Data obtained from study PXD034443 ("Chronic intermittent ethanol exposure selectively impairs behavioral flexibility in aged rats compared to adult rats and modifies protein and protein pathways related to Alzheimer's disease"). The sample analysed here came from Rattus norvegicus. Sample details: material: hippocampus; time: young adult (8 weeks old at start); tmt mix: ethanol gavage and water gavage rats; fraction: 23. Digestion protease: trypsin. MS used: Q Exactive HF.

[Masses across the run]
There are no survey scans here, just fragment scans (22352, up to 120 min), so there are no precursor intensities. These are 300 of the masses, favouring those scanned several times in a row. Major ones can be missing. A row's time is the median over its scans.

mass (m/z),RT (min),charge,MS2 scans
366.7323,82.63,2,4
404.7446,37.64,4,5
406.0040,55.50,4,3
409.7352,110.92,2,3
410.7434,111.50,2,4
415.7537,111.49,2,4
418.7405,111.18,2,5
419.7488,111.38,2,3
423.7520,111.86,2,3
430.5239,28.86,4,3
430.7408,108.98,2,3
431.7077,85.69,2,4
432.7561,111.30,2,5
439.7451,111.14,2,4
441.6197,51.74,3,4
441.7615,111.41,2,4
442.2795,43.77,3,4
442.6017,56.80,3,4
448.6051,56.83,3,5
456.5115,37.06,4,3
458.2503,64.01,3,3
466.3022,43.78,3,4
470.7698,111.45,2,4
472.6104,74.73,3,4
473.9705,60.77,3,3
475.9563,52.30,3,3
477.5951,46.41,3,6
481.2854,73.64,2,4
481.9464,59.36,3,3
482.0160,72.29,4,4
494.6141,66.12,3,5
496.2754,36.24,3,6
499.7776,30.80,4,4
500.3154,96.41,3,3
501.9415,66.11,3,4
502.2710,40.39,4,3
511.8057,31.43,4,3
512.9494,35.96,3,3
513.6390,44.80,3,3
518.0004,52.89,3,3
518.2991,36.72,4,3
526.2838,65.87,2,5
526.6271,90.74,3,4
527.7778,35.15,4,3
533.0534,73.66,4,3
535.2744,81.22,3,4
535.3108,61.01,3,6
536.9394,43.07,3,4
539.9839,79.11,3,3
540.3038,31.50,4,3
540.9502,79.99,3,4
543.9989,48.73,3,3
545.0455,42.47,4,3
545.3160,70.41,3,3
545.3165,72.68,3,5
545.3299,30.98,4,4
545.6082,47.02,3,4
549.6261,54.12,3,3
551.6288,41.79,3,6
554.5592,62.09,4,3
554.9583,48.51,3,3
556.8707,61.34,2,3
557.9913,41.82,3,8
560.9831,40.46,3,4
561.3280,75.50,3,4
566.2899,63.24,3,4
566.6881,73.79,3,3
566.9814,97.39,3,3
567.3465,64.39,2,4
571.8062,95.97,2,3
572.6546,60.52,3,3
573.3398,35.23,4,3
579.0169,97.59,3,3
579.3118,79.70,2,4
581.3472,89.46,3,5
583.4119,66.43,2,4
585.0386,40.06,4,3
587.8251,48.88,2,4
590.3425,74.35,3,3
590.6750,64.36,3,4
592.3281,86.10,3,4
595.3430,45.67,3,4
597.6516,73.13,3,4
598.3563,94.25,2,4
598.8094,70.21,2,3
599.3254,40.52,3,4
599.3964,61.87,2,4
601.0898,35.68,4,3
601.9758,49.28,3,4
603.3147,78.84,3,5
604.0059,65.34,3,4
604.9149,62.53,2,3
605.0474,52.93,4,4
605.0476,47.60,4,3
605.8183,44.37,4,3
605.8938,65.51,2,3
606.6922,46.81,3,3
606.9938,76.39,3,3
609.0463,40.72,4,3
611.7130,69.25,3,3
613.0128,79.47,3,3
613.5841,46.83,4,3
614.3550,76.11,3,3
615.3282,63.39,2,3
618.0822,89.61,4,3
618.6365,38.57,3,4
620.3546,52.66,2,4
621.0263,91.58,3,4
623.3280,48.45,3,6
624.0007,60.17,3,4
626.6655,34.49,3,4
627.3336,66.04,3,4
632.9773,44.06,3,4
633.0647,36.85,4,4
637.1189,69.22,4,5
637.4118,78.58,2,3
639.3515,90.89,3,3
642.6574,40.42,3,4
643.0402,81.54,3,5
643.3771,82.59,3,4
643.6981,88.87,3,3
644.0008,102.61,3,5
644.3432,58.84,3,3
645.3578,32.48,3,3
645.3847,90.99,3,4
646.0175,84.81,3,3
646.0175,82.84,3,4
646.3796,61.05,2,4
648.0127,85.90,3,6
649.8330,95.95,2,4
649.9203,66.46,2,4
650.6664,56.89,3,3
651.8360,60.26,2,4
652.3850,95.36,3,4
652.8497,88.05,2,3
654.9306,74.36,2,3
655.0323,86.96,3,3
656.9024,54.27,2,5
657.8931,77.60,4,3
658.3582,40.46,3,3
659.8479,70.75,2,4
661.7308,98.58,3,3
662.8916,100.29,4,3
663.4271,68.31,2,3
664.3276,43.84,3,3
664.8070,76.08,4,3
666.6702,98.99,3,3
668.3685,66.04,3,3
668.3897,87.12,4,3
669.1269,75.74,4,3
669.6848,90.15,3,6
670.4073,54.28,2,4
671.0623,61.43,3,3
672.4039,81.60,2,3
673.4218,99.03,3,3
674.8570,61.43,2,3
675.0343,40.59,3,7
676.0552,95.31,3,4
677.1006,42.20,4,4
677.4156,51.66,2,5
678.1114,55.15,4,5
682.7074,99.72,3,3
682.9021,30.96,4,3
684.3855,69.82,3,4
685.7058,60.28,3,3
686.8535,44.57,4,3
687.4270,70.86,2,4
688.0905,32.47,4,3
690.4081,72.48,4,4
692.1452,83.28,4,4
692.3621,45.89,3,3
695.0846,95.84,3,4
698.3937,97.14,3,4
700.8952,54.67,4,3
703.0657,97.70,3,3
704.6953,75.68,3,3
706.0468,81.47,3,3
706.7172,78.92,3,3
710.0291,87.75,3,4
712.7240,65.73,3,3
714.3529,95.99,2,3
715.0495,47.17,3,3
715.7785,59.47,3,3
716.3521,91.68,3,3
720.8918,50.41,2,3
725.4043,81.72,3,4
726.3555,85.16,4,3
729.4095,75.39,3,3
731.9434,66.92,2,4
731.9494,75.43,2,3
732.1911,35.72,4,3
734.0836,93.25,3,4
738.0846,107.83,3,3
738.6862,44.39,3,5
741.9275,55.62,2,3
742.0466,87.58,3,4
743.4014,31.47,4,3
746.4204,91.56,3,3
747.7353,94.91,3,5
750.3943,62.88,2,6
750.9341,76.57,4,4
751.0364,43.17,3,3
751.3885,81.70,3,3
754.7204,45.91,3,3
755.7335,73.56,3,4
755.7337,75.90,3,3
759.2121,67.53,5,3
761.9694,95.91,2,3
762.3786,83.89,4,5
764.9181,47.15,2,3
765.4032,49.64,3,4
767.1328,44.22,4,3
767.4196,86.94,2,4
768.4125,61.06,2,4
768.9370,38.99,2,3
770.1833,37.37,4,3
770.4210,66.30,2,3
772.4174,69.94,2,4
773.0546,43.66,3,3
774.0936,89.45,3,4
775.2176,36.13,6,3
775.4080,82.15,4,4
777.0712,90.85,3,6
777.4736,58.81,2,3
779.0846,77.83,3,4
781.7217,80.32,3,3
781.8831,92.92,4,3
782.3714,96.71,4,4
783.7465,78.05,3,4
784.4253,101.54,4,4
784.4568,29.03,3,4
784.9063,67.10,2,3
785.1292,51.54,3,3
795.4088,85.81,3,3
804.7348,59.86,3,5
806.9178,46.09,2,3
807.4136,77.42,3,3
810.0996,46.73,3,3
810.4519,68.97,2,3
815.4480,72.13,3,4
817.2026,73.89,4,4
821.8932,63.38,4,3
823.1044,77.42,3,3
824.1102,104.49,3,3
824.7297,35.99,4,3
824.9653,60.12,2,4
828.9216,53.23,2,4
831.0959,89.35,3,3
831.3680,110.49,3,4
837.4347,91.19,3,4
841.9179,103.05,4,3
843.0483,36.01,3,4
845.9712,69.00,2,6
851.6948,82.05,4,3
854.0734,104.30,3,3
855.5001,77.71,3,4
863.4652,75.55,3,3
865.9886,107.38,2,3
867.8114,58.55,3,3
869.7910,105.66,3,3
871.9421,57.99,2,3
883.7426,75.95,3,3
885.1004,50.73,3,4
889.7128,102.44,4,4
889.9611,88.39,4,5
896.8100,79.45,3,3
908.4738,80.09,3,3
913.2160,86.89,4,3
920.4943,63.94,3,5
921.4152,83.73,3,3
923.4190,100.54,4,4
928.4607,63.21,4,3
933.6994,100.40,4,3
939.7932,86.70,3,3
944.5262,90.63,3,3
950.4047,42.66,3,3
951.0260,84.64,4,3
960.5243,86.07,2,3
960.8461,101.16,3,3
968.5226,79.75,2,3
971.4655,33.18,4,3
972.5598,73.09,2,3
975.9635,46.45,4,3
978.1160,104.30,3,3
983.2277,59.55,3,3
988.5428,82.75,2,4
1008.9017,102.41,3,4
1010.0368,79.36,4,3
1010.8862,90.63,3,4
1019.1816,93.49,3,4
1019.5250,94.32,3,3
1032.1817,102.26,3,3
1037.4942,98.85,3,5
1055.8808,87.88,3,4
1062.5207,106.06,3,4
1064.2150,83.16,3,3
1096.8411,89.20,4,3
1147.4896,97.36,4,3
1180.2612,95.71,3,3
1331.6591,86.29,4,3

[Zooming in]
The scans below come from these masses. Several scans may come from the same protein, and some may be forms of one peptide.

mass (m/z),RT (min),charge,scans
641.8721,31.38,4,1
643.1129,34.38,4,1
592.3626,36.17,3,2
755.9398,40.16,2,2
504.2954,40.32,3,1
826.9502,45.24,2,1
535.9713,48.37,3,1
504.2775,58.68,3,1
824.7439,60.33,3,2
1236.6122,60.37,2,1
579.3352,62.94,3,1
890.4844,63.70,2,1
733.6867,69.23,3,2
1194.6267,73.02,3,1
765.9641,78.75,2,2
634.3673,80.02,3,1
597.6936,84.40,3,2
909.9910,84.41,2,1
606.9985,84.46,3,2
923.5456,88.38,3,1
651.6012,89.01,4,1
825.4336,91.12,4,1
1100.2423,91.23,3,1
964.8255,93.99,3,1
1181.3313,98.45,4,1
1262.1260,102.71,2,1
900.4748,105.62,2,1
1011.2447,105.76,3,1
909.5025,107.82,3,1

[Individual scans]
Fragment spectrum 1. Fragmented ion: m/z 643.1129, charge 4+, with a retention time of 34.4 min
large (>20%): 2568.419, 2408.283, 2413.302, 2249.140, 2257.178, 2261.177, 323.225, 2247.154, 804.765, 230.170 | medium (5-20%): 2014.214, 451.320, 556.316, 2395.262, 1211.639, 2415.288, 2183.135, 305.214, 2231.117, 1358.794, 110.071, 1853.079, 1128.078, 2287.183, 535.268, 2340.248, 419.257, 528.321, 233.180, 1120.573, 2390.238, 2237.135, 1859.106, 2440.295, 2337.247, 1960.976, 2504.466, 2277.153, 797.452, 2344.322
Identified fragments:
451.320,y1
797.452,y4
1358.794,y6
535.268,b2
1211.639,b5
305.214,tag ion
Best hit: [TMTpro]-DDK[TMTpro]EDK[TMTpro]ENTMK[TMTpro]
Match probability: 90%
Source protein: DNA (cytosine-5)-methyltransferase 1 (Dnmt1, Q9Z330)

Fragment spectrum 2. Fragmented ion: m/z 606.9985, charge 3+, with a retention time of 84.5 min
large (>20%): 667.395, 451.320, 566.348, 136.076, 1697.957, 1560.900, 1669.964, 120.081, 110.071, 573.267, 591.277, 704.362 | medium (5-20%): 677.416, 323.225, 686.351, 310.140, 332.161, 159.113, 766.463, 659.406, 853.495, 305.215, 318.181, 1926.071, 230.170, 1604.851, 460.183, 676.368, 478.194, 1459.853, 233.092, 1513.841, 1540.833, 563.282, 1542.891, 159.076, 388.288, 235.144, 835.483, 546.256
Identified fragments:
451.320,y1
566.348,y2
667.395,y3
766.463,y4
853.495,y5
159.076,b2
478.194,b5
591.277,b6
704.362,b7
835.483,y5-18
460.183,b5-18
573.267,b6-18
686.351,b7-18
563.282,a6
676.368,a7
318.181,internal GFL
120.081,immonium F
136.076,immonium Y
305.215,tag ion
Best hit: TGDGFLIVYSVTDK[TMTpro]
Match probability: 99%
Source protein: Ras-related protein M-Ras (Mras, P97538)

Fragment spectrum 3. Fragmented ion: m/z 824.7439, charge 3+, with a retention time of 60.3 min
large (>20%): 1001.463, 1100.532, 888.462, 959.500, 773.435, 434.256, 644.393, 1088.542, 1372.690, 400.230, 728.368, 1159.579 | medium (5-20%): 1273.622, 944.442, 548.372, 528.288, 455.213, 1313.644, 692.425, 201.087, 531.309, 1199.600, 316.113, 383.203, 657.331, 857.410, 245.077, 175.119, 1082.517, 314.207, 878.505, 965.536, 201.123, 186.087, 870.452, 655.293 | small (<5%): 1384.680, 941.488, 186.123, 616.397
Identified fragments:
175.119,y1
400.230,y3
528.288,y4
657.331,y5
728.368,y6
857.410,y7
944.442,y8
1001.463,y9
1100.532,y10
1199.600,y11
1313.644,y12
1384.680,y13
434.256,b1
531.309,b2
644.393,b3
773.435,b4
888.462,b5
959.500,b6
1088.542,b7
1159.579,b8
1273.622,b9
1372.690,b10
383.203,y3-17
1082.517,y10-18
870.452,b5-18
941.488,b6-18
616.397,a3
186.087,internal AN
201.087,internal AE
245.077,internal ED
316.113,internal EDA
455.213,internal PLED
655.293,internal PLEDAE
Best hit: [TMTpro]-EPLEDAEANVVGSEAEQPQR
Match probability: 99%
Source protein: Neurabin-1 (Ppp1r9a, O35867)

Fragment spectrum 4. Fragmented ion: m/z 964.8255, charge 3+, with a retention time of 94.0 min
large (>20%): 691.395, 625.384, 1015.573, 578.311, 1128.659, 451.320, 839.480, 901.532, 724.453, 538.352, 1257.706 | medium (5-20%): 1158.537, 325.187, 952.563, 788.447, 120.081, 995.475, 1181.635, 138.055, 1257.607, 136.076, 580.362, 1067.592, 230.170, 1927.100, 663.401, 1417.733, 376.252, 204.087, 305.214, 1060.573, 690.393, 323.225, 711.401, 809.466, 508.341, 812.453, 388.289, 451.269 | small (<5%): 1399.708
Identified fragments:
451.320,y1
538.352,y2
625.384,y3
724.453,y4
839.480,y5
952.563,y6
1067.592,y7
1181.635,y8
376.252,b1
578.311,b3
691.395,b4
788.447,b5
901.532,b6
1015.573,b7
1128.659,b8
1257.706,b9
1417.733,b10
663.401,a4
325.187,internal PLN
120.081,immonium F
305.214,tag ion
Best hit: [TMTpro]-ASDLPLNIEC[Carbamidomethyl]FM[Oxidation]NDLDVSSK[TMTpro]
Match probability: 99%
Source protein: Heat shock 70 kDa protein 4L (Hspa4l, F7F2F3)

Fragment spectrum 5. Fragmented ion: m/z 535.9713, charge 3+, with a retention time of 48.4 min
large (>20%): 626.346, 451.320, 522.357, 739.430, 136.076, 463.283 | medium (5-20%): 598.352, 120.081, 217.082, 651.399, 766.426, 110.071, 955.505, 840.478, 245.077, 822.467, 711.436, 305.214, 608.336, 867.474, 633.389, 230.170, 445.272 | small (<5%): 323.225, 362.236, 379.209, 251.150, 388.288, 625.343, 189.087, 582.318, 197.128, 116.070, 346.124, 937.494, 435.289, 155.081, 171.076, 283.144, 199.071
Identified fragments:
451.320,y1
522.357,y2
651.399,y3
766.426,y4
867.474,y5
362.236,b1
463.283,b2
626.346,b3
739.430,b4
840.478,b5
955.505,b6
633.389,y3-18
445.272,b2-18
608.336,b3-18
822.467,b5-18
937.494,b6-18
435.289,a2
598.352,a3
711.436,a4
189.087,internal TN[Deamidated]-28
199.071,internal TN[Deamidated]-18
217.082,internal TN[Deamidated]
245.077,internal N[Deamidated]E
346.124,internal TN[Deamidated]E
136.076,immonium Y
305.214,tag ion
Best hit: [TMTpro]-GTYLTN[Deamidated]EAK[TMTpro]
Match probability: 99%
Source protein: Cell adhesion molecule 2 (Cadm2, Q1WIM2)

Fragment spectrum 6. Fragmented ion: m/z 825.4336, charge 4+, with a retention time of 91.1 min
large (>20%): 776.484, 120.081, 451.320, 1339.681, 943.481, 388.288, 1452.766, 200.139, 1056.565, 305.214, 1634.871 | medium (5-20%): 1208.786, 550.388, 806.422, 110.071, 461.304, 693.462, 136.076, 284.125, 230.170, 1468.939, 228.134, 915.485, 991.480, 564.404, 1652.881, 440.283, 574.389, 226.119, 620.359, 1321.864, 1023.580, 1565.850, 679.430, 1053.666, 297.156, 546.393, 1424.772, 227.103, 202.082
Identified fragments:
451.320,y1
550.388,y2
679.430,y3
776.484,y4
1208.786,y5
1321.864,y6
1468.939,y7
228.134,b2
200.139,a2
202.082,internal NS
227.103,internal PE
546.393,internal LK[TMTpro]
693.462,internal FLK[TMTpro]
120.081,immonium F
305.214,tag ion
Best hit: NIDQSEFEGFSFVNSEFLK[TMTpro]PEVK[TMTpro]
Match probability: 90%
Source protein: Protein kinase C (Prkcb, A0A8I5ZQS9)

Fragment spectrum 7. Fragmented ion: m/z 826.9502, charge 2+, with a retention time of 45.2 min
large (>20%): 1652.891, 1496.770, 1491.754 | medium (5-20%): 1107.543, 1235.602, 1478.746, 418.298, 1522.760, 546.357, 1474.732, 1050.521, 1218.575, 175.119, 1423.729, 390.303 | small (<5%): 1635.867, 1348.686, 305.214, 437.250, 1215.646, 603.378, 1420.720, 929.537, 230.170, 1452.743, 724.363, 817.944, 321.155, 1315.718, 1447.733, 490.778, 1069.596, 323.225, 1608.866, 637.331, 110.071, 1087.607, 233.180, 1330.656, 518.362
Identified fragments:
175.119,y1
437.250,y3
637.331,y5
724.363,y6
1050.521,y9
1107.543,y10
1235.602,y11
418.298,b1
546.357,b2
603.378,b3
929.537,b6
1087.607,b8
1315.718,b10
321.155,y2-17
1218.575,y11-17
1069.596,b8-18
390.303,a1
518.362,a2
817.944,parent-18(2+)
1652.891,parent
305.214,tag ion
Best hit: [TMTpro]-LQGPQTSAEVYR
Match probability: 99%
Source protein: Glycerol-3-phosphate dehydrogenase [NAD(+)] (Gpd1l, D3ZAP9)

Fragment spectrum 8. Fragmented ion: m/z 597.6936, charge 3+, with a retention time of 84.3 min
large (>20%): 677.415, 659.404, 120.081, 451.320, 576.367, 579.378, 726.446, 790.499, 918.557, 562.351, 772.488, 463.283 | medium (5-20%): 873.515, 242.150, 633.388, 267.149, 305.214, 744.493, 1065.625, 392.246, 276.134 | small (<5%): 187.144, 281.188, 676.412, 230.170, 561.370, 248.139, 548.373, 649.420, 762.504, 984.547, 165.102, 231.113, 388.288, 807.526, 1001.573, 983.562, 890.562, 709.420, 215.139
Identified fragments:
451.320,y1
579.378,y2
726.446,y3
873.515,y4
1001.573,y5
392.246,b1
463.283,b2
576.367,b3
677.415,b4
790.499,b5
918.557,b6
1065.625,b7
561.370,y2-18
562.351,y2-17
709.420,y3-17
984.547,y5-17
659.404,b4-18
772.488,b5-18
548.373,a3
649.420,a4
762.504,a5
890.562,a6
187.144,internal LT-28
215.139,internal LT
242.150,internal IQ
248.139,internal QF-28
276.134,internal QF
120.081,immonium F
305.214,tag ion
Best hit: [TMTpro]-SALTIQFFQK[TMTpro]
Match probability: 99%
Source protein: Ras-related protein M-Ras (Mras, P97538)

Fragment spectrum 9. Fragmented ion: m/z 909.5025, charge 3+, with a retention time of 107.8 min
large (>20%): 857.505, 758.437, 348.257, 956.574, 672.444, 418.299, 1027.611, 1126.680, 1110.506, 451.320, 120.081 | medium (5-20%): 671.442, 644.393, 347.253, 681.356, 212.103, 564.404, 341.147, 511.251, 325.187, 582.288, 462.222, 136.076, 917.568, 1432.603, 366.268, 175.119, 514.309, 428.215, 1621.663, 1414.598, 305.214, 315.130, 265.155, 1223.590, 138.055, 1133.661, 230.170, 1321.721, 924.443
Identified fragments:
265.155,y2
418.299,b1
644.393,b3
758.437,b4
857.505,b5
956.574,b6
1027.611,b7
1126.680,b8
212.103,internal PN
315.130,internal QDA
325.187,internal PNL
341.147,internal PEN
428.215,internal EAVQ
511.251,internal PNLGE
582.288,internal PNLGEA
120.081,immonium F
305.214,tag ion
Best hit: [TMTpro]-LPENVVAVPNLGEAVQDADLLVF
Match probability: 90%
Source protein: Glycerol-3-phosphate dehydrogenase [NAD(+)] (Gpd1l, D3ZAP9)

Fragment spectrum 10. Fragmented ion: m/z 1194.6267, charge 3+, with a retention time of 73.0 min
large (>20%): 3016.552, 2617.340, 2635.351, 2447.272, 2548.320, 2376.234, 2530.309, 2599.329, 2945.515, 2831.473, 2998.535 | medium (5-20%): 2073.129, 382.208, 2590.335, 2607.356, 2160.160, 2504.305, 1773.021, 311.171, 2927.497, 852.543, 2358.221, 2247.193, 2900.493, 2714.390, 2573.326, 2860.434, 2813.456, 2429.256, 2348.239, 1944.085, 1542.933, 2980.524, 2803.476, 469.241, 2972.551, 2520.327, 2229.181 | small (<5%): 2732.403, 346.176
Identified fragments:
852.543,b2
1542.933,b5
1773.021,b7
1944.085,b9
2073.129,b10
2160.160,b11
2247.193,b12
2376.234,b13
2447.272,b14
2548.320,b15
2635.351,b16
2732.403,b17
2831.473,b18
2945.515,b19
3016.552,b20
2229.181,b12-18
2358.221,b13-18
2429.256,b14-18
2530.309,b15-18
2617.340,b16-18
2714.390,b17-18
2813.456,b18-18
2927.497,b19-18
2998.535,b20-18
2348.239,a13
2520.327,a15
2607.356,a16
2803.476,a18
311.171,internal PVN
382.208,internal PVNA
Best hit: [TMTpro]-K[TMTpro]DK[TMTpro]EETEGNESSEATSPVNAIYSLA
Match probability: 99%
Source protein: Neurofascin (Nfasc, P97685)

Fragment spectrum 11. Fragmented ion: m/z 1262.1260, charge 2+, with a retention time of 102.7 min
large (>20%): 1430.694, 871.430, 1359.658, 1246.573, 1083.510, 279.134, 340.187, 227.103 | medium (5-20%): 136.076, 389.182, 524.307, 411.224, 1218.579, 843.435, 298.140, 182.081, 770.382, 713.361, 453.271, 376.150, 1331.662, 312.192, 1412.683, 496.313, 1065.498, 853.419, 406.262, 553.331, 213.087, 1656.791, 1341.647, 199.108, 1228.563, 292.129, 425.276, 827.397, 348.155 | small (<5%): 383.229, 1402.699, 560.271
Identified fragments:
182.081,y1
279.134,y2
406.262,b1
553.331,b2
713.361,b3
770.382,b4
871.430,b5
1083.510,b7
1246.573,b8
1359.658,b9
1430.694,b10
1656.791,b12
389.182,y3-18
853.419,b5-18
1065.498,b7-18
1228.563,b8-18
1341.647,b9-18
1412.683,b10-18
843.435,a5
1218.579,a8
1331.662,a9
1402.699,a10
199.108,internal TP
213.087,internal PD
227.103,internal PE
292.129,internal YQ
298.140,internal APE
340.187,internal PEI
376.150,internal PDY
411.224,internal IAPE
453.271,internal PEII
524.307,internal PEIIA
560.271,internal PDYIA
136.076,immonium Y
Best hit: [TMTpro]-TFC[Carbamidomethyl]GTPDYIAPEIIAYQPY
Match probability: 99%
Source protein: Protein kinase C beta type (Prkcb, P68403) (or a close relative)

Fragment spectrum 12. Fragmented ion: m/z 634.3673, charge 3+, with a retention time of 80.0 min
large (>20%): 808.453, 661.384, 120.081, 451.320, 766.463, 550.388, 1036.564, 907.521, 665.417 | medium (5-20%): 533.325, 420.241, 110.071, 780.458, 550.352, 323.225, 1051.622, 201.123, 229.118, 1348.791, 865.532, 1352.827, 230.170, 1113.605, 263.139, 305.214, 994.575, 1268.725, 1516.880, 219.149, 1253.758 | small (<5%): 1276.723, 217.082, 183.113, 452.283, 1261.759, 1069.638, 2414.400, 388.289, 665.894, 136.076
Identified fragments:
451.320,y1
550.388,y2
665.417,y3
766.463,y4
865.532,y5
994.575,y6
420.241,b1
533.325,b2
661.384,b3
808.453,b4
907.521,b5
1036.564,b6
780.458,a4
183.113,internal VT-18
201.123,internal VT
217.082,internal TD
229.118,internal VE
120.081,immonium F
305.214,tag ion
Best hit: [TMTpro]-DLQFVEVTDVK[TMTpro]
Match probability: 99%
Source protein: Fibronectin (Fn1, P04937)

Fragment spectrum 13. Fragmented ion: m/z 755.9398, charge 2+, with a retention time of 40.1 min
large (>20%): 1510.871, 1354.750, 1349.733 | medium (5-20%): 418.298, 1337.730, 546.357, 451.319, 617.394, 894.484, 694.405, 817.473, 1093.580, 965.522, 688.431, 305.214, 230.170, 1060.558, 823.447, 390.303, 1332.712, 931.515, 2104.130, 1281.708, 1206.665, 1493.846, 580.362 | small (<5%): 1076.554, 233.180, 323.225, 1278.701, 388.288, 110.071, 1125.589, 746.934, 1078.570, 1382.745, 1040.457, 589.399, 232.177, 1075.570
Identified fragments:
451.319,y1
580.362,y2
694.405,y3
823.447,y4
894.484,y5
965.522,y6
1093.580,y7
418.298,b1
546.357,b2
617.394,b3
688.431,b4
817.473,b5
931.515,b6
1060.558,b7
1075.570,y7-18
1076.554,y7-17
390.303,a1
589.399,a3
746.934,parent-18(2+)
1510.871,parent
305.214,tag ion
Best hit: [TMTpro]-LQAAENEK[TMTpro]
Match probability: 99%
Source protein: Neurabin-1 (Ppp1r9a, O35867)

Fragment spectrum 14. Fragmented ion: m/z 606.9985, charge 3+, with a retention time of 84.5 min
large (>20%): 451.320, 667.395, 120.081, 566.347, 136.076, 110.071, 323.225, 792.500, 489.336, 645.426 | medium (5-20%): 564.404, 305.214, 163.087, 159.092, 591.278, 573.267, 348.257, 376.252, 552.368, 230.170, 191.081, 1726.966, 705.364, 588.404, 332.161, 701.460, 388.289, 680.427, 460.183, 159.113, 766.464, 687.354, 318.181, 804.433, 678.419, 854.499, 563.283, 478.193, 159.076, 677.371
Same precursor as scan 2 and at about the same time. Recurring here: scan 2's b2, b5, b6, y1, y2, y3 and y4.
Identified fragments:
451.320,y1
566.347,y2
667.395,y3
766.464,y4
159.076,b2
478.193,b5
591.278,b6
460.183,b5-18
573.267,b6-18
563.283,a6
318.181,internal GFL
120.081,immonium F
136.076,immonium Y
305.214,tag ion
Best hit: TGDGFLIVYSVTDK[TMTpro]
Match probability: 99%
Source protein: Ras-related protein M-Ras (Mras, P97538)

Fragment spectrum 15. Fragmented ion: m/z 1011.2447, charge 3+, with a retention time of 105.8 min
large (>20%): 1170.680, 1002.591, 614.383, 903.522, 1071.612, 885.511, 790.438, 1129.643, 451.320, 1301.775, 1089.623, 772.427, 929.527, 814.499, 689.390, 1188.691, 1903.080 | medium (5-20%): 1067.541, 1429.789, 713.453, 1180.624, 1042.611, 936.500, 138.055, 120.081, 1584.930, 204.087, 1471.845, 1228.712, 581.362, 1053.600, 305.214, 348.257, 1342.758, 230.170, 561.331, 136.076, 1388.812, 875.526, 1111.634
Identified fragments:
451.320,y1
614.383,y2
713.453,y3
814.499,y4
929.527,y5
1042.611,y6
1129.643,y7
1228.712,y8
1342.758,y9
1429.789,y10
561.331,b3
689.390,b4
790.438,b5
903.522,b6
1002.591,b7
1089.623,b8
1188.691,b9
1301.775,b10
1388.812,b11
1903.080,b16
1111.634,y7-18
772.427,b5-18
885.511,b6-18
1071.612,b8-18
1170.680,b9-18
1471.845,b12-18
1584.930,b13-18
875.526,a6
136.076,immonium Y
305.214,tag ion
Best hit: [TMTpro]-GQAQTIVSVLSTLSNVSLDTVYK[TMTpro]
Match probability: 99%
Source protein: Coiled-coil domain-containing protein 90B, mitochondrial (Ccdc90b, Q4V897)

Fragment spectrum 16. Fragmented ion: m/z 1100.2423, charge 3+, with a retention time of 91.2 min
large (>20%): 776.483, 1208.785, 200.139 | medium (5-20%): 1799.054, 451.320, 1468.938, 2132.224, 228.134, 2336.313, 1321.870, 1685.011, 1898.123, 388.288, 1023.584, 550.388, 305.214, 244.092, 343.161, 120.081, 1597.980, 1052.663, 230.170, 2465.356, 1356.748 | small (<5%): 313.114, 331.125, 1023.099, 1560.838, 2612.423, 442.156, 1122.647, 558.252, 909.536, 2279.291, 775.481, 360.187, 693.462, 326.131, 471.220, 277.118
The same neutral mass as scan 6, at another charge and at about the same time. The peaks in common include that scan's b2, y1, y2, y4, y5, y6 and y7.
Identified fragments:
451.320,y1
550.388,y2
776.483,y4
1208.785,y5
1321.870,y6
1468.938,y7
1597.980,y8
1685.011,y9
1799.054,y10
1898.123,y11
1023.099,y12(2+)
2132.224,y13
2279.291,y14
2336.313,y15
2465.356,y16
2612.423,y17
228.134,b2
343.161,b3
471.220,b4
558.252,b5
326.131,b3-17
200.139,a2
244.092,internal DQ
277.118,internal EF
313.114,internal DQS-18
331.125,internal DQS
693.462,internal FLK[TMTpro]
120.081,immonium F
305.214,tag ion
Best hit: NIDQSEFEGFSFVNSEFLK[TMTpro]PEVK[TMTpro]
Match probability: 99%
Source protein: Protein kinase C (Prkcb, A0A8I5ZQS9)

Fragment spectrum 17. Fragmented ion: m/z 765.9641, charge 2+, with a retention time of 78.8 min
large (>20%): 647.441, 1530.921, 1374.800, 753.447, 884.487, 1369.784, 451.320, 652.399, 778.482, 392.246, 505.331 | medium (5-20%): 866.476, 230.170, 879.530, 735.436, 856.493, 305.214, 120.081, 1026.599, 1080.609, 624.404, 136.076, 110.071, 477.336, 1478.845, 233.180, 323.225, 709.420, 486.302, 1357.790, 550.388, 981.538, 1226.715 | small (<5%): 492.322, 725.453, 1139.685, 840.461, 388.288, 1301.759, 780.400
Identified fragments:
451.320,y1
550.388,y2
647.441,y3
778.482,y4
879.530,y5
1026.599,y6
1139.685,y7
392.246,b1
505.331,b2
652.399,b3
753.447,b4
884.487,b5
981.538,b6
1080.609,b7
735.436,b4-18
866.476,b5-18
477.336,a2
624.404,a3
725.453,a4
856.493,a5
1530.921,parent
120.081,immonium F
305.214,tag ion
Best hit: [TMTpro]-SLFTMPVK[TMTpro]
Match probability: 99%
Source protein: Cell adhesion molecule 2 (Cadm2, Q1WIM2)

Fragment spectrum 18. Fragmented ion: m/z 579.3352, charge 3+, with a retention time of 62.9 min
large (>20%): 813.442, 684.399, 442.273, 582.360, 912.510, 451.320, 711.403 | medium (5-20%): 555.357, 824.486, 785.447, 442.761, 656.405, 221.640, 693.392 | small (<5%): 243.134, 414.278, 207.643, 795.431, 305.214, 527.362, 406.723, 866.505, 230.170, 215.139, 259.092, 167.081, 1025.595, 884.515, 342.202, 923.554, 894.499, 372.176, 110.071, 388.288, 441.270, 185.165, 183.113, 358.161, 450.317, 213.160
Identified fragments:
451.320,y1
582.360,y2
711.403,y3
824.486,y4
923.554,y5
442.273,b1
221.640,b1(2+)
555.357,b2
684.399,b3
813.442,b4
912.510,b5
1025.595,b6
693.392,y3-18
795.431,b4-18
894.499,b5-18
414.278,a1
527.362,a2
656.405,a3
785.447,a4
884.515,a5
185.165,internal VL-28
213.160,internal VL
215.139,internal LE-28
243.134,internal LE
259.092,internal EE
342.202,internal EVL
358.161,internal EEV
372.176,internal LEE
110.071,immonium H
305.214,tag ion
Best hit: [TMTpro]-HLEEVLEMK[TMTpro]
Match probability: 99%
Source protein: ELKS/Rab6-interacting/CAST family member 1 (Erc1, Q811U3)

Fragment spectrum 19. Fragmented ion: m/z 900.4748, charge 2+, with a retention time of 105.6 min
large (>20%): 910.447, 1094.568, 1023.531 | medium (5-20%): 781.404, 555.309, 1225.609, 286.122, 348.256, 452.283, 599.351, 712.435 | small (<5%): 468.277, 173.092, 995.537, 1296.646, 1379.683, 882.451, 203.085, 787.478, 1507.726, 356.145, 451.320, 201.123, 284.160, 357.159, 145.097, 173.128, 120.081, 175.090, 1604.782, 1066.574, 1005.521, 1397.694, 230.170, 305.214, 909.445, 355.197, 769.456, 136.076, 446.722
Identified fragments:
468.277,b1
555.309,b2
781.404,b4
910.447,b5
1023.531,b6
1094.568,b7
1225.609,b8
1296.646,b9
1397.694,b10
1005.521,b6-18
1379.683,b10-18
882.451,a5
995.537,a6
1066.574,a7
145.097,internal AT-28
173.092,internal AT
173.128,internal TV-28
175.090,internal AM-28
201.123,internal TV
203.085,internal AM
356.145,internal PEE
136.076,immonium Y
305.214,tag ion
Best hit: [TMTpro]-YSPEEIAMATVTAL
Match probability: 99%
Source protein: Fructose-bisphosphate aldolase C (Aldoc, P09117)

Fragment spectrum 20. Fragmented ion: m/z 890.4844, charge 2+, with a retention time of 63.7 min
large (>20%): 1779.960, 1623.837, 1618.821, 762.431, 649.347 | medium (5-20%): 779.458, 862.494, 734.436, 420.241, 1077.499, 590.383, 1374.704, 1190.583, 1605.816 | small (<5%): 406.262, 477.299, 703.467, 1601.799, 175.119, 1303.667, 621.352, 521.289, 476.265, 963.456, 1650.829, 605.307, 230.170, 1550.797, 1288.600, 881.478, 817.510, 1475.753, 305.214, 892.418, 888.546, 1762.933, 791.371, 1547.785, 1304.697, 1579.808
Identified fragments:
175.119,y1
476.265,y4
605.307,y5
791.371,y7
892.418,y8
963.456,y9
1077.499,y10
1190.583,y11
1303.667,y12
1374.704,y13
406.262,b1
477.299,b2
590.383,b3
703.467,b4
817.510,b5
888.546,b6
1304.697,b10
881.478,parent-18(2+)
1779.960,parent
305.214,tag ion
Best hit: [TMTpro]-TALINATGEEVAMR
Match probability: 99%
Source protein: Prelamin-A/C (Lmna, P48679)

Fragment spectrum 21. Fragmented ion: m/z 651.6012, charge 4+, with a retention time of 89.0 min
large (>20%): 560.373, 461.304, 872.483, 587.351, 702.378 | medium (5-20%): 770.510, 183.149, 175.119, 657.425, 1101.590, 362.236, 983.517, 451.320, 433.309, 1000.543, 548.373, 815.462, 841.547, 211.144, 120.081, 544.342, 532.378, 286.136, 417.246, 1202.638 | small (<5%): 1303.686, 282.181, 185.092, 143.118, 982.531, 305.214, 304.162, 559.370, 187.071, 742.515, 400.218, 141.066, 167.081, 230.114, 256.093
Identified fragments:
175.119,y1
304.162,y2
417.246,y3
587.351,y5
702.378,y6
815.462,y7
872.483,y8
1000.543,y9
1101.590,y10
1202.638,y11
1303.686,y12
362.236,b1
461.304,b2
560.373,b3
657.425,b4
770.510,b5
841.547,b6
400.218,y3-17
982.531,y9-18
983.517,y9-17
433.309,a2
532.378,a3
742.515,a5
183.149,internal PL-28
187.071,internal GE
211.144,internal PL
230.114,internal TQ
282.181,internal PLA
305.214,tag ion
Best hit: [TMTpro]-GVVPLAGTDGETTTQGLDGLLER
Match probability: 99%
Source protein: Fructose-bisphosphate aldolase C (Aldoc, P09117)

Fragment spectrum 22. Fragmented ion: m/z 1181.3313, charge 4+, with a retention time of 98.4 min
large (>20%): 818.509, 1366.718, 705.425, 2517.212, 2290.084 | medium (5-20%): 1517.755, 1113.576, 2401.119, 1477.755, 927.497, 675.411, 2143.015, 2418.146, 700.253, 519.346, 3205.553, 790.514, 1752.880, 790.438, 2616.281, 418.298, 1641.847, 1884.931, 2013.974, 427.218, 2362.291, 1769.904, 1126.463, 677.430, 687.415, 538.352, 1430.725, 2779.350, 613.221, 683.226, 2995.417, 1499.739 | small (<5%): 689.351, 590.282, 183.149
Identified fragments:
538.352,y2
675.411,y3
790.438,y4
927.497,y5
1113.576,y6
1366.718,y9
1641.847,y11
1769.904,y12
1884.931,y13
2013.974,y14
2143.015,y15
2290.084,y16
2418.146,y17
2517.212,y18
2616.281,y19
2779.350,y20
2995.417,y22
3205.553,y24
418.298,b1
519.346,b2
705.425,b3
818.509,b4
1430.725,b10
1517.755,b11
1477.755,y10-17
1752.880,y12-17
2401.119,y17-17
687.415,b3-18
1499.739,b11-18
677.430,a3
790.514,a4
427.218,internal PITD
590.282,internal PITDY
613.221,internal PGDDNN
689.351,internal PITDYV
Best hit: [TMTpro]-LTWIPGDDNNSPITDYVVQFEEDQFQPGVWHDHSK[TMTpro]
Match probability: 99%
Source protein: Neurofascin (Nfasc, P97685)

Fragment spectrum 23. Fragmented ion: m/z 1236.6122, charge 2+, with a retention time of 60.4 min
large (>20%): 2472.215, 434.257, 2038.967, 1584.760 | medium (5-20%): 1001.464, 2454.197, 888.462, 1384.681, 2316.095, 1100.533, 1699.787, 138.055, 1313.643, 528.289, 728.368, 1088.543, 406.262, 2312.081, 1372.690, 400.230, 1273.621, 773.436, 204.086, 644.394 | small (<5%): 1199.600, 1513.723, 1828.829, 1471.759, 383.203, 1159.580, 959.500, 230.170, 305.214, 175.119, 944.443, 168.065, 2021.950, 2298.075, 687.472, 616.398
Same neutral mass as scan 3, in a different charge state and at about the same time. Shared peaks include that scan's y4, y6, y8, y9, y10, y11, y12 and y13.
Identified fragments:
175.119,y1
400.230,y3
528.289,y4
728.368,y6
944.443,y8
1001.464,y9
1100.533,y10
1199.600,y11
1313.643,y12
1384.681,y13
1513.723,y14
1584.760,y15
1699.787,y16
1828.829,y17
2038.967,y19
434.257,b1
644.394,b3
773.436,b4
888.462,b5
959.500,b6
1088.543,b7
1159.580,b8
1273.621,b9
1372.690,b10
1471.759,b11
383.203,y3-17
2021.950,y19-17
406.262,a1
616.398,a3
2472.215,parent
305.214,tag ion
Best hit: [TMTpro]-EPLEDAEANVVGSEAEQPQR
Match probability: 99%
Source protein: Neurabin-1 (Ppp1r9a, O35867)

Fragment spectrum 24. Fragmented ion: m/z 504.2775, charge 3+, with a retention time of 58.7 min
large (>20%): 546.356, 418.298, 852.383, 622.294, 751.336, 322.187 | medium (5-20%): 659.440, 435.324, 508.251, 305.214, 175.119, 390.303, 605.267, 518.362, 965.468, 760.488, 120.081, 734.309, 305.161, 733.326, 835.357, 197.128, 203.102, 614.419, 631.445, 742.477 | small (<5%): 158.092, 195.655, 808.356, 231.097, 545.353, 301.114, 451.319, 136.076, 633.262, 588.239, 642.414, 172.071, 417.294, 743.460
Identified fragments:
175.119,y1
322.187,y2
508.251,y4
622.294,y5
751.336,y6
852.383,y7
965.468,y8
418.298,b1
546.356,b2
659.440,b3
760.488,b4
158.092,y1-17
305.161,y2-17
605.267,y5-17
733.326,y6-18
734.309,y6-17
835.357,y7-17
642.414,b3-17
742.477,b4-18
743.460,b4-17
390.303,a1
518.362,a2
631.445,a3
172.071,internal NG
203.102,internal TE-28
231.097,internal TE
301.114,internal ENG
120.081,immonium F
305.214,tag ion
Best hit: [TMTpro]-LQITENGEFR
Match probability: 99%
Source protein: Isoform 4 of Ras/Rap GTPase-activating protein SynGAP (Syngap1, Q9QUH6-4) (or a close relative)

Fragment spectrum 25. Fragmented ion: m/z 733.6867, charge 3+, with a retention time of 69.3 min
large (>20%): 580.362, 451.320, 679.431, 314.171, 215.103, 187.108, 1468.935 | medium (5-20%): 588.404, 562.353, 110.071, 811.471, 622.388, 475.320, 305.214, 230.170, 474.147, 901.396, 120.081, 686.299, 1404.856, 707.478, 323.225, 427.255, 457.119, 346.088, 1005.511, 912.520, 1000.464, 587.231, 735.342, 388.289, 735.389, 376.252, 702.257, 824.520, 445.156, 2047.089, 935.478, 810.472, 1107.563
Identified fragments:
451.320,y1
580.362,y2
679.431,y3
810.472,y4
215.103,b2
314.171,b3
427.255,b4
562.353,y2-18
187.108,a2
346.088,internal DDD
445.156,internal DDDV
474.147,internal QDDD
305.214,tag ion
Best hit: DVVIQDDDVEC[Carbamidomethyl]TMVEK[TMTpro]
Match probability: 90%
Source protein: Protein kinase C beta type (Prkcb, P68403) (or a close relative)

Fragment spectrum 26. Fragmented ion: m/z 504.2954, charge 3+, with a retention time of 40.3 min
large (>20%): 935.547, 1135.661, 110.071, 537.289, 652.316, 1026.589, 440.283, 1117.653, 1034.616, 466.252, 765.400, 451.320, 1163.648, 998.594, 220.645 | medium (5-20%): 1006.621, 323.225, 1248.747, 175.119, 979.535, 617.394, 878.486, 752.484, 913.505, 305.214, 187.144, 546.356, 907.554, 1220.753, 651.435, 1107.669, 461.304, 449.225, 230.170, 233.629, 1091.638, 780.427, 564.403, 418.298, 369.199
Same neutral mass as scan 13, in a different charge state and at about the same time. Recurring here: scan 13's b1, b2, b3 and y1.
Identified fragments:
451.320,y1
418.298,b1
546.356,b2
617.394,b3
913.505,b6-18
305.214,tag ion
Best hit: [TMTpro]-LQAAENEK[TMTpro]
Match probability: 90%
Source protein: Neurabin-1 (Ppp1r9a, O35867)

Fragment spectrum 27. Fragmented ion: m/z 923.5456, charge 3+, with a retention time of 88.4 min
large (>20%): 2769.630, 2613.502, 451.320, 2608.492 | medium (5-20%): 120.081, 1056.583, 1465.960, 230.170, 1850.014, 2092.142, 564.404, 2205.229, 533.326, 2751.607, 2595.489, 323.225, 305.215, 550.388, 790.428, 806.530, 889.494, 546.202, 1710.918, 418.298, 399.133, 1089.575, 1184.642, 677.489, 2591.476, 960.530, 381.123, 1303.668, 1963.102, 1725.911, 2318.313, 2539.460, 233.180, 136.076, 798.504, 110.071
Identified fragments:
451.320,y1
564.404,y2
677.489,y3
806.530,y4
1465.960,y7
418.298,b1
533.326,b2
790.428,b4
889.494,b5
960.530,b6
1089.575,b7
1303.668,b9
1850.014,b11
1963.102,b12
2092.142,b13
2205.229,b14
2318.313,b15
305.215,tag ion
Best hit: [TMTpro]-LDQEVAEVDK[TMTpro]NIELLK[TMTpro]
Match probability: 99%
Source protein: Tumor susceptibility gene 101 protein (Tsg101, Q6IRE4)

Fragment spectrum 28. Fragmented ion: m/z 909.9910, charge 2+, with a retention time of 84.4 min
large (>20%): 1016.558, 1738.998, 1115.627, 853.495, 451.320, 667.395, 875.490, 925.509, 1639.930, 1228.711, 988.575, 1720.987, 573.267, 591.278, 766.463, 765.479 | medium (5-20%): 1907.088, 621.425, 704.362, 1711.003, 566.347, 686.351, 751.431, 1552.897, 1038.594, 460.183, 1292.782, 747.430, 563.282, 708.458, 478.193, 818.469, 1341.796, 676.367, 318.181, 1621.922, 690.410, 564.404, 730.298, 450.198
Same neutral mass as scan 2, in a different charge state and at about the same time. Recurring here: that scan's b5, b6, b7, y1, y2, y3, y4 and y5.
Identified fragments:
451.320,y1
566.347,y2
667.395,y3
766.463,y4
853.495,y5
1016.558,y6
1115.627,y7
1228.711,y8
1341.796,y9
478.193,b5
591.278,b6
704.362,b7
460.183,b5-18
573.267,b6-18
686.351,b7-18
450.198,a5
563.282,a6
676.367,a7
318.181,internal GFL
Best hit: TGDGFLIVYSVTDK[TMTpro]
Match probability: 99%
Source protein: Ras-related protein M-Ras (Mras, P97538)

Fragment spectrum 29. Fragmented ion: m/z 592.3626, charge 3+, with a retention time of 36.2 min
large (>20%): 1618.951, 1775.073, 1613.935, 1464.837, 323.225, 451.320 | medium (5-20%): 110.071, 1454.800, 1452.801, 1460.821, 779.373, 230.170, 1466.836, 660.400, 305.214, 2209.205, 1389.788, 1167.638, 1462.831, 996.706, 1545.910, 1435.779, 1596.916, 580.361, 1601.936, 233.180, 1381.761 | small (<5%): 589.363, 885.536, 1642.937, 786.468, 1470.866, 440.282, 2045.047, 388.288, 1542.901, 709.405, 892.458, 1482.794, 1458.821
Identified fragments:
451.320,y1
996.706,y3
779.373,b4
892.458,b5
1775.073,parent
305.214,tag ion
Best hit: [TMTpro]-TEEDLK[TMTpro]K[TMTpro]
Match probability: 80%
Runners-up: [TMTpro]-TEEDIK[TMTpro]K[TMTpro] (confidence 10%)
Mass alone cannot separate the I and L versions.
Source protein: Tumor susceptibility gene 101 protein (Tsg101, Q6IRE4) (or a close relative)

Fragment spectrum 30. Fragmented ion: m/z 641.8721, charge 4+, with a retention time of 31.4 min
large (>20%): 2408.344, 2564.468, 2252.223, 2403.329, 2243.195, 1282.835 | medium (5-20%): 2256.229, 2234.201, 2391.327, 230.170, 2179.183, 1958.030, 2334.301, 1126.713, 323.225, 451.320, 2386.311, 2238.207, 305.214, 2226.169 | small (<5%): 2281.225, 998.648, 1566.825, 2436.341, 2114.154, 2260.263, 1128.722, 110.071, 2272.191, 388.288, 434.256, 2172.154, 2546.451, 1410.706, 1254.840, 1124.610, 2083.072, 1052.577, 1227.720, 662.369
Identified fragments:
451.320,y1
998.648,y3
1227.720,y5
434.256,b1
662.369,b3
1566.825,b8
2114.154,b10
2564.468,parent
305.214,tag ion
Best hit: [TMTpro]-EVENEK[TMTpro]NDK[TMTpro]DK[TMTpro]
Match probability: 90%
Source protein: ELKS/Rab6-interacting/CAST family member 1 (Erc1, Q811U3) (or a close relative)

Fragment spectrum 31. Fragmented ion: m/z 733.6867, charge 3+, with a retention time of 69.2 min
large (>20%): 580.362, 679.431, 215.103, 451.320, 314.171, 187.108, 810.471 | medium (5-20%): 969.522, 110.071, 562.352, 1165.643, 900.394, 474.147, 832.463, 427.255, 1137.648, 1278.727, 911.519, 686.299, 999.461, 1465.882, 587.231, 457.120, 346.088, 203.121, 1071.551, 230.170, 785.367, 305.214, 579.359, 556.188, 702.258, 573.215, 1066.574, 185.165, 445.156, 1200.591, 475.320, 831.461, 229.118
The same precursor as scan 25 and at about the same time. Shared peaks include that scan's b2, b3, b4, y1, y2, y3 and y4.
Identified fragments:
451.320,y1
580.362,y2
679.431,y3
810.471,y4
911.519,y5
1071.551,y6
1200.591,y7
215.103,b2
314.171,b3
427.255,b4
785.367,b7
900.394,b8
999.461,b9
562.352,y2-18
187.108,a2
229.118,internal VE
346.088,internal DDD
445.156,internal DDDV
474.147,internal QDDD
305.214,tag ion
Best hit: DVVIQDDDVEC[Carbamidomethyl]TMVEK[TMTpro]
Match probability: 99%
Source protein: Protein kinase C beta type (Prkcb, P68403) (or a close relative)

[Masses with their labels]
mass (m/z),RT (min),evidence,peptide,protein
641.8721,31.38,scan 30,[TMTpro]-EVENEK[TMTpro]NDK[TMTpro]DK[TMTpro],Erc1 (or a close relative)
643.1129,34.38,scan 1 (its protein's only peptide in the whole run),[TMTpro]-DDK[TMTpro]EDK[TMTpro]ENTMK[TMTpro],Dnmt1 (rests on one peptide)
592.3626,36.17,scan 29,[TMTpro]-TEEDLK[TMTpro]K[TMTpro] (I or L uncertain),Tsg101 (or a close relative)
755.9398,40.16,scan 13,[TMTpro]-LQAAENEK[TMTpro],Ppp1r9a
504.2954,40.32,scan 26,[TMTpro]-LQAAENEK[TMTpro],Ppp1r9a
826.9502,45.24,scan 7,[TMTpro]-LQGPQTSAEVYR,Gpd1l
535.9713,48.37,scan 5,[TMTpro]-GTYLTN[Deamidated]EAK[TMTpro],Cadm2
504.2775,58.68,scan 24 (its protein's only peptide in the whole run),[TMTpro]-LQITENGEFR,Syngap1 (or a close relative) (rests on one peptide)
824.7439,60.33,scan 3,[TMTpro]-EPLEDAEANVVGSEAEQPQR,Ppp1r9a
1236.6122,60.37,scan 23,[TMTpro]-EPLEDAEANVVGSEAEQPQR,Ppp1r9a
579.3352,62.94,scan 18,[TMTpro]-HLEEVLEMK[TMTpro],Erc1
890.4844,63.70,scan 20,[TMTpro]-TALINATGEEVAMR,Lmna
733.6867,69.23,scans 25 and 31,DVVIQDDDVEC[Carbamidomethyl]TMVEK[TMTpro],Prkcb (or a close relative)
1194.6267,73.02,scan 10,[TMTpro]-K[TMTpro]DK[TMTpro]EETEGNESSEATSPVNAIYSLA,Nfasc
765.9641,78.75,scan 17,[TMTpro]-SLFTMPVK[TMTpro],Cadm2
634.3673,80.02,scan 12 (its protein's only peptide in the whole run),[TMTpro]-DLQFVEVTDVK[TMTpro],Fn1 (rests on one peptide)
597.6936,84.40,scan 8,[TMTpro]-SALTIQFFQK[TMTpro],Mras
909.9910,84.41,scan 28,TGDGFLIVYSVTDK[TMTpro],Mras
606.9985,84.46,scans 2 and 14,TGDGFLIVYSVTDK[TMTpro],Mras
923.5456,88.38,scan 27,[TMTpro]-LDQEVAEVDK[TMTpro]NIELLK[TMTpro],Tsg101
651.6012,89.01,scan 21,[TMTpro]-GVVPLAGTDGETTTQGLDGLLER,Aldoc
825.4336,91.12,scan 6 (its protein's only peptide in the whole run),NIDQSEFEGFSFVNSEFLK[TMTpro]PEVK[TMTpro],Prkcb (rests on one peptide)
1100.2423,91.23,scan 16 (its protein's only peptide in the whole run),NIDQSEFEGFSFVNSEFLK[TMTpro]PEVK[TMTpro],Prkcb (rests on one peptide)
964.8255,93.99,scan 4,[TMTpro]-ASDLPLNIEC[Carbamidomethyl]FM[Oxidation]NDLDVSSK[TMTpro],Hspa4l
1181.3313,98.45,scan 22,[TMTpro]-LTWIPGDDNNSPITDYVVQFEEDQFQPGVWHDHSK[TMTpro],Nfasc
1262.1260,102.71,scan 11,[TMTpro]-TFC[Carbamidomethyl]GTPDYIAPEIIAYQPY,Prkcb (or a close relative)
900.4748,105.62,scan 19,[TMTpro]-YSPEEIAMATVTAL,Aldoc
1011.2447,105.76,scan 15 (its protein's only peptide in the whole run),[TMTpro]-GQAQTIVSVLSTLSNVSLDTVYK[TMTpro],Ccdc90b (rests on one peptide)
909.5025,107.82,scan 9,[TMTpro]-LPENVVAVPNLGEAVQDADLLVF,Gpd1l

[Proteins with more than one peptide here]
- Scans 2, 8, 14 and 28: 2 peptides of Ras-related protein M-Ras (Mras, P97538). These scans cover residues 27-36 and 84-97 of its 208 residues.
- Scans 3, 13, 23 and 26: 2 peptides of Neurabin-1 (Ppp1r9a, O35867). These scans cover residues 342-361 and 702-709 of its 1095 residues.
- Scans 5 and 17: 2 peptides of Cell adhesion molecule 2 (Cadm2, Q1WIM2). These scans cover residues 105-112 and 397-405 of its 435 residues.
- Scans 7 and 9: 2 peptides of Glycerol-3-phosphate dehydrogenase [NAD(+)] (Gpd1l, D3ZAP9). These scans cover residues 71-93 and 299-310 of its 351 residues.
- Scans 10 and 22: 2 peptides of Neurofascin (Nfasc, P97685). These scans cover residues 646-680 and 1216-1240 of its 1240 residues.
- Scans 11, 25 and 31: 2 peptides of Protein kinase C beta type (Prkcb, P68403). These scans cover residues 376-391 and 500-518 of its 671 residues. Each could also come from a close relative.
- Scans 18 and 30: 2 peptides of ELKS/Rab6-interacting/CAST family member 1 (Erc1, Q811U3). These scans cover residues 739-749 and 851-859 of its 948 residues. 1 of the peptides could also come from a close relative.
- Scans 19 and 21: 2 peptides of Fructose-bisphosphate aldolase C (Aldoc, P09117). These scans cover residues 112-134 and 244-257 of its 363 residues.
- Scans 27 and 29: 2 peptides of Tumor susceptibility gene 101 protein (Tsg101, Q6IRE4). These scans cover residues 260-266 and 278-293 of its 391 residues. 1 of the peptides could also come from a close relative.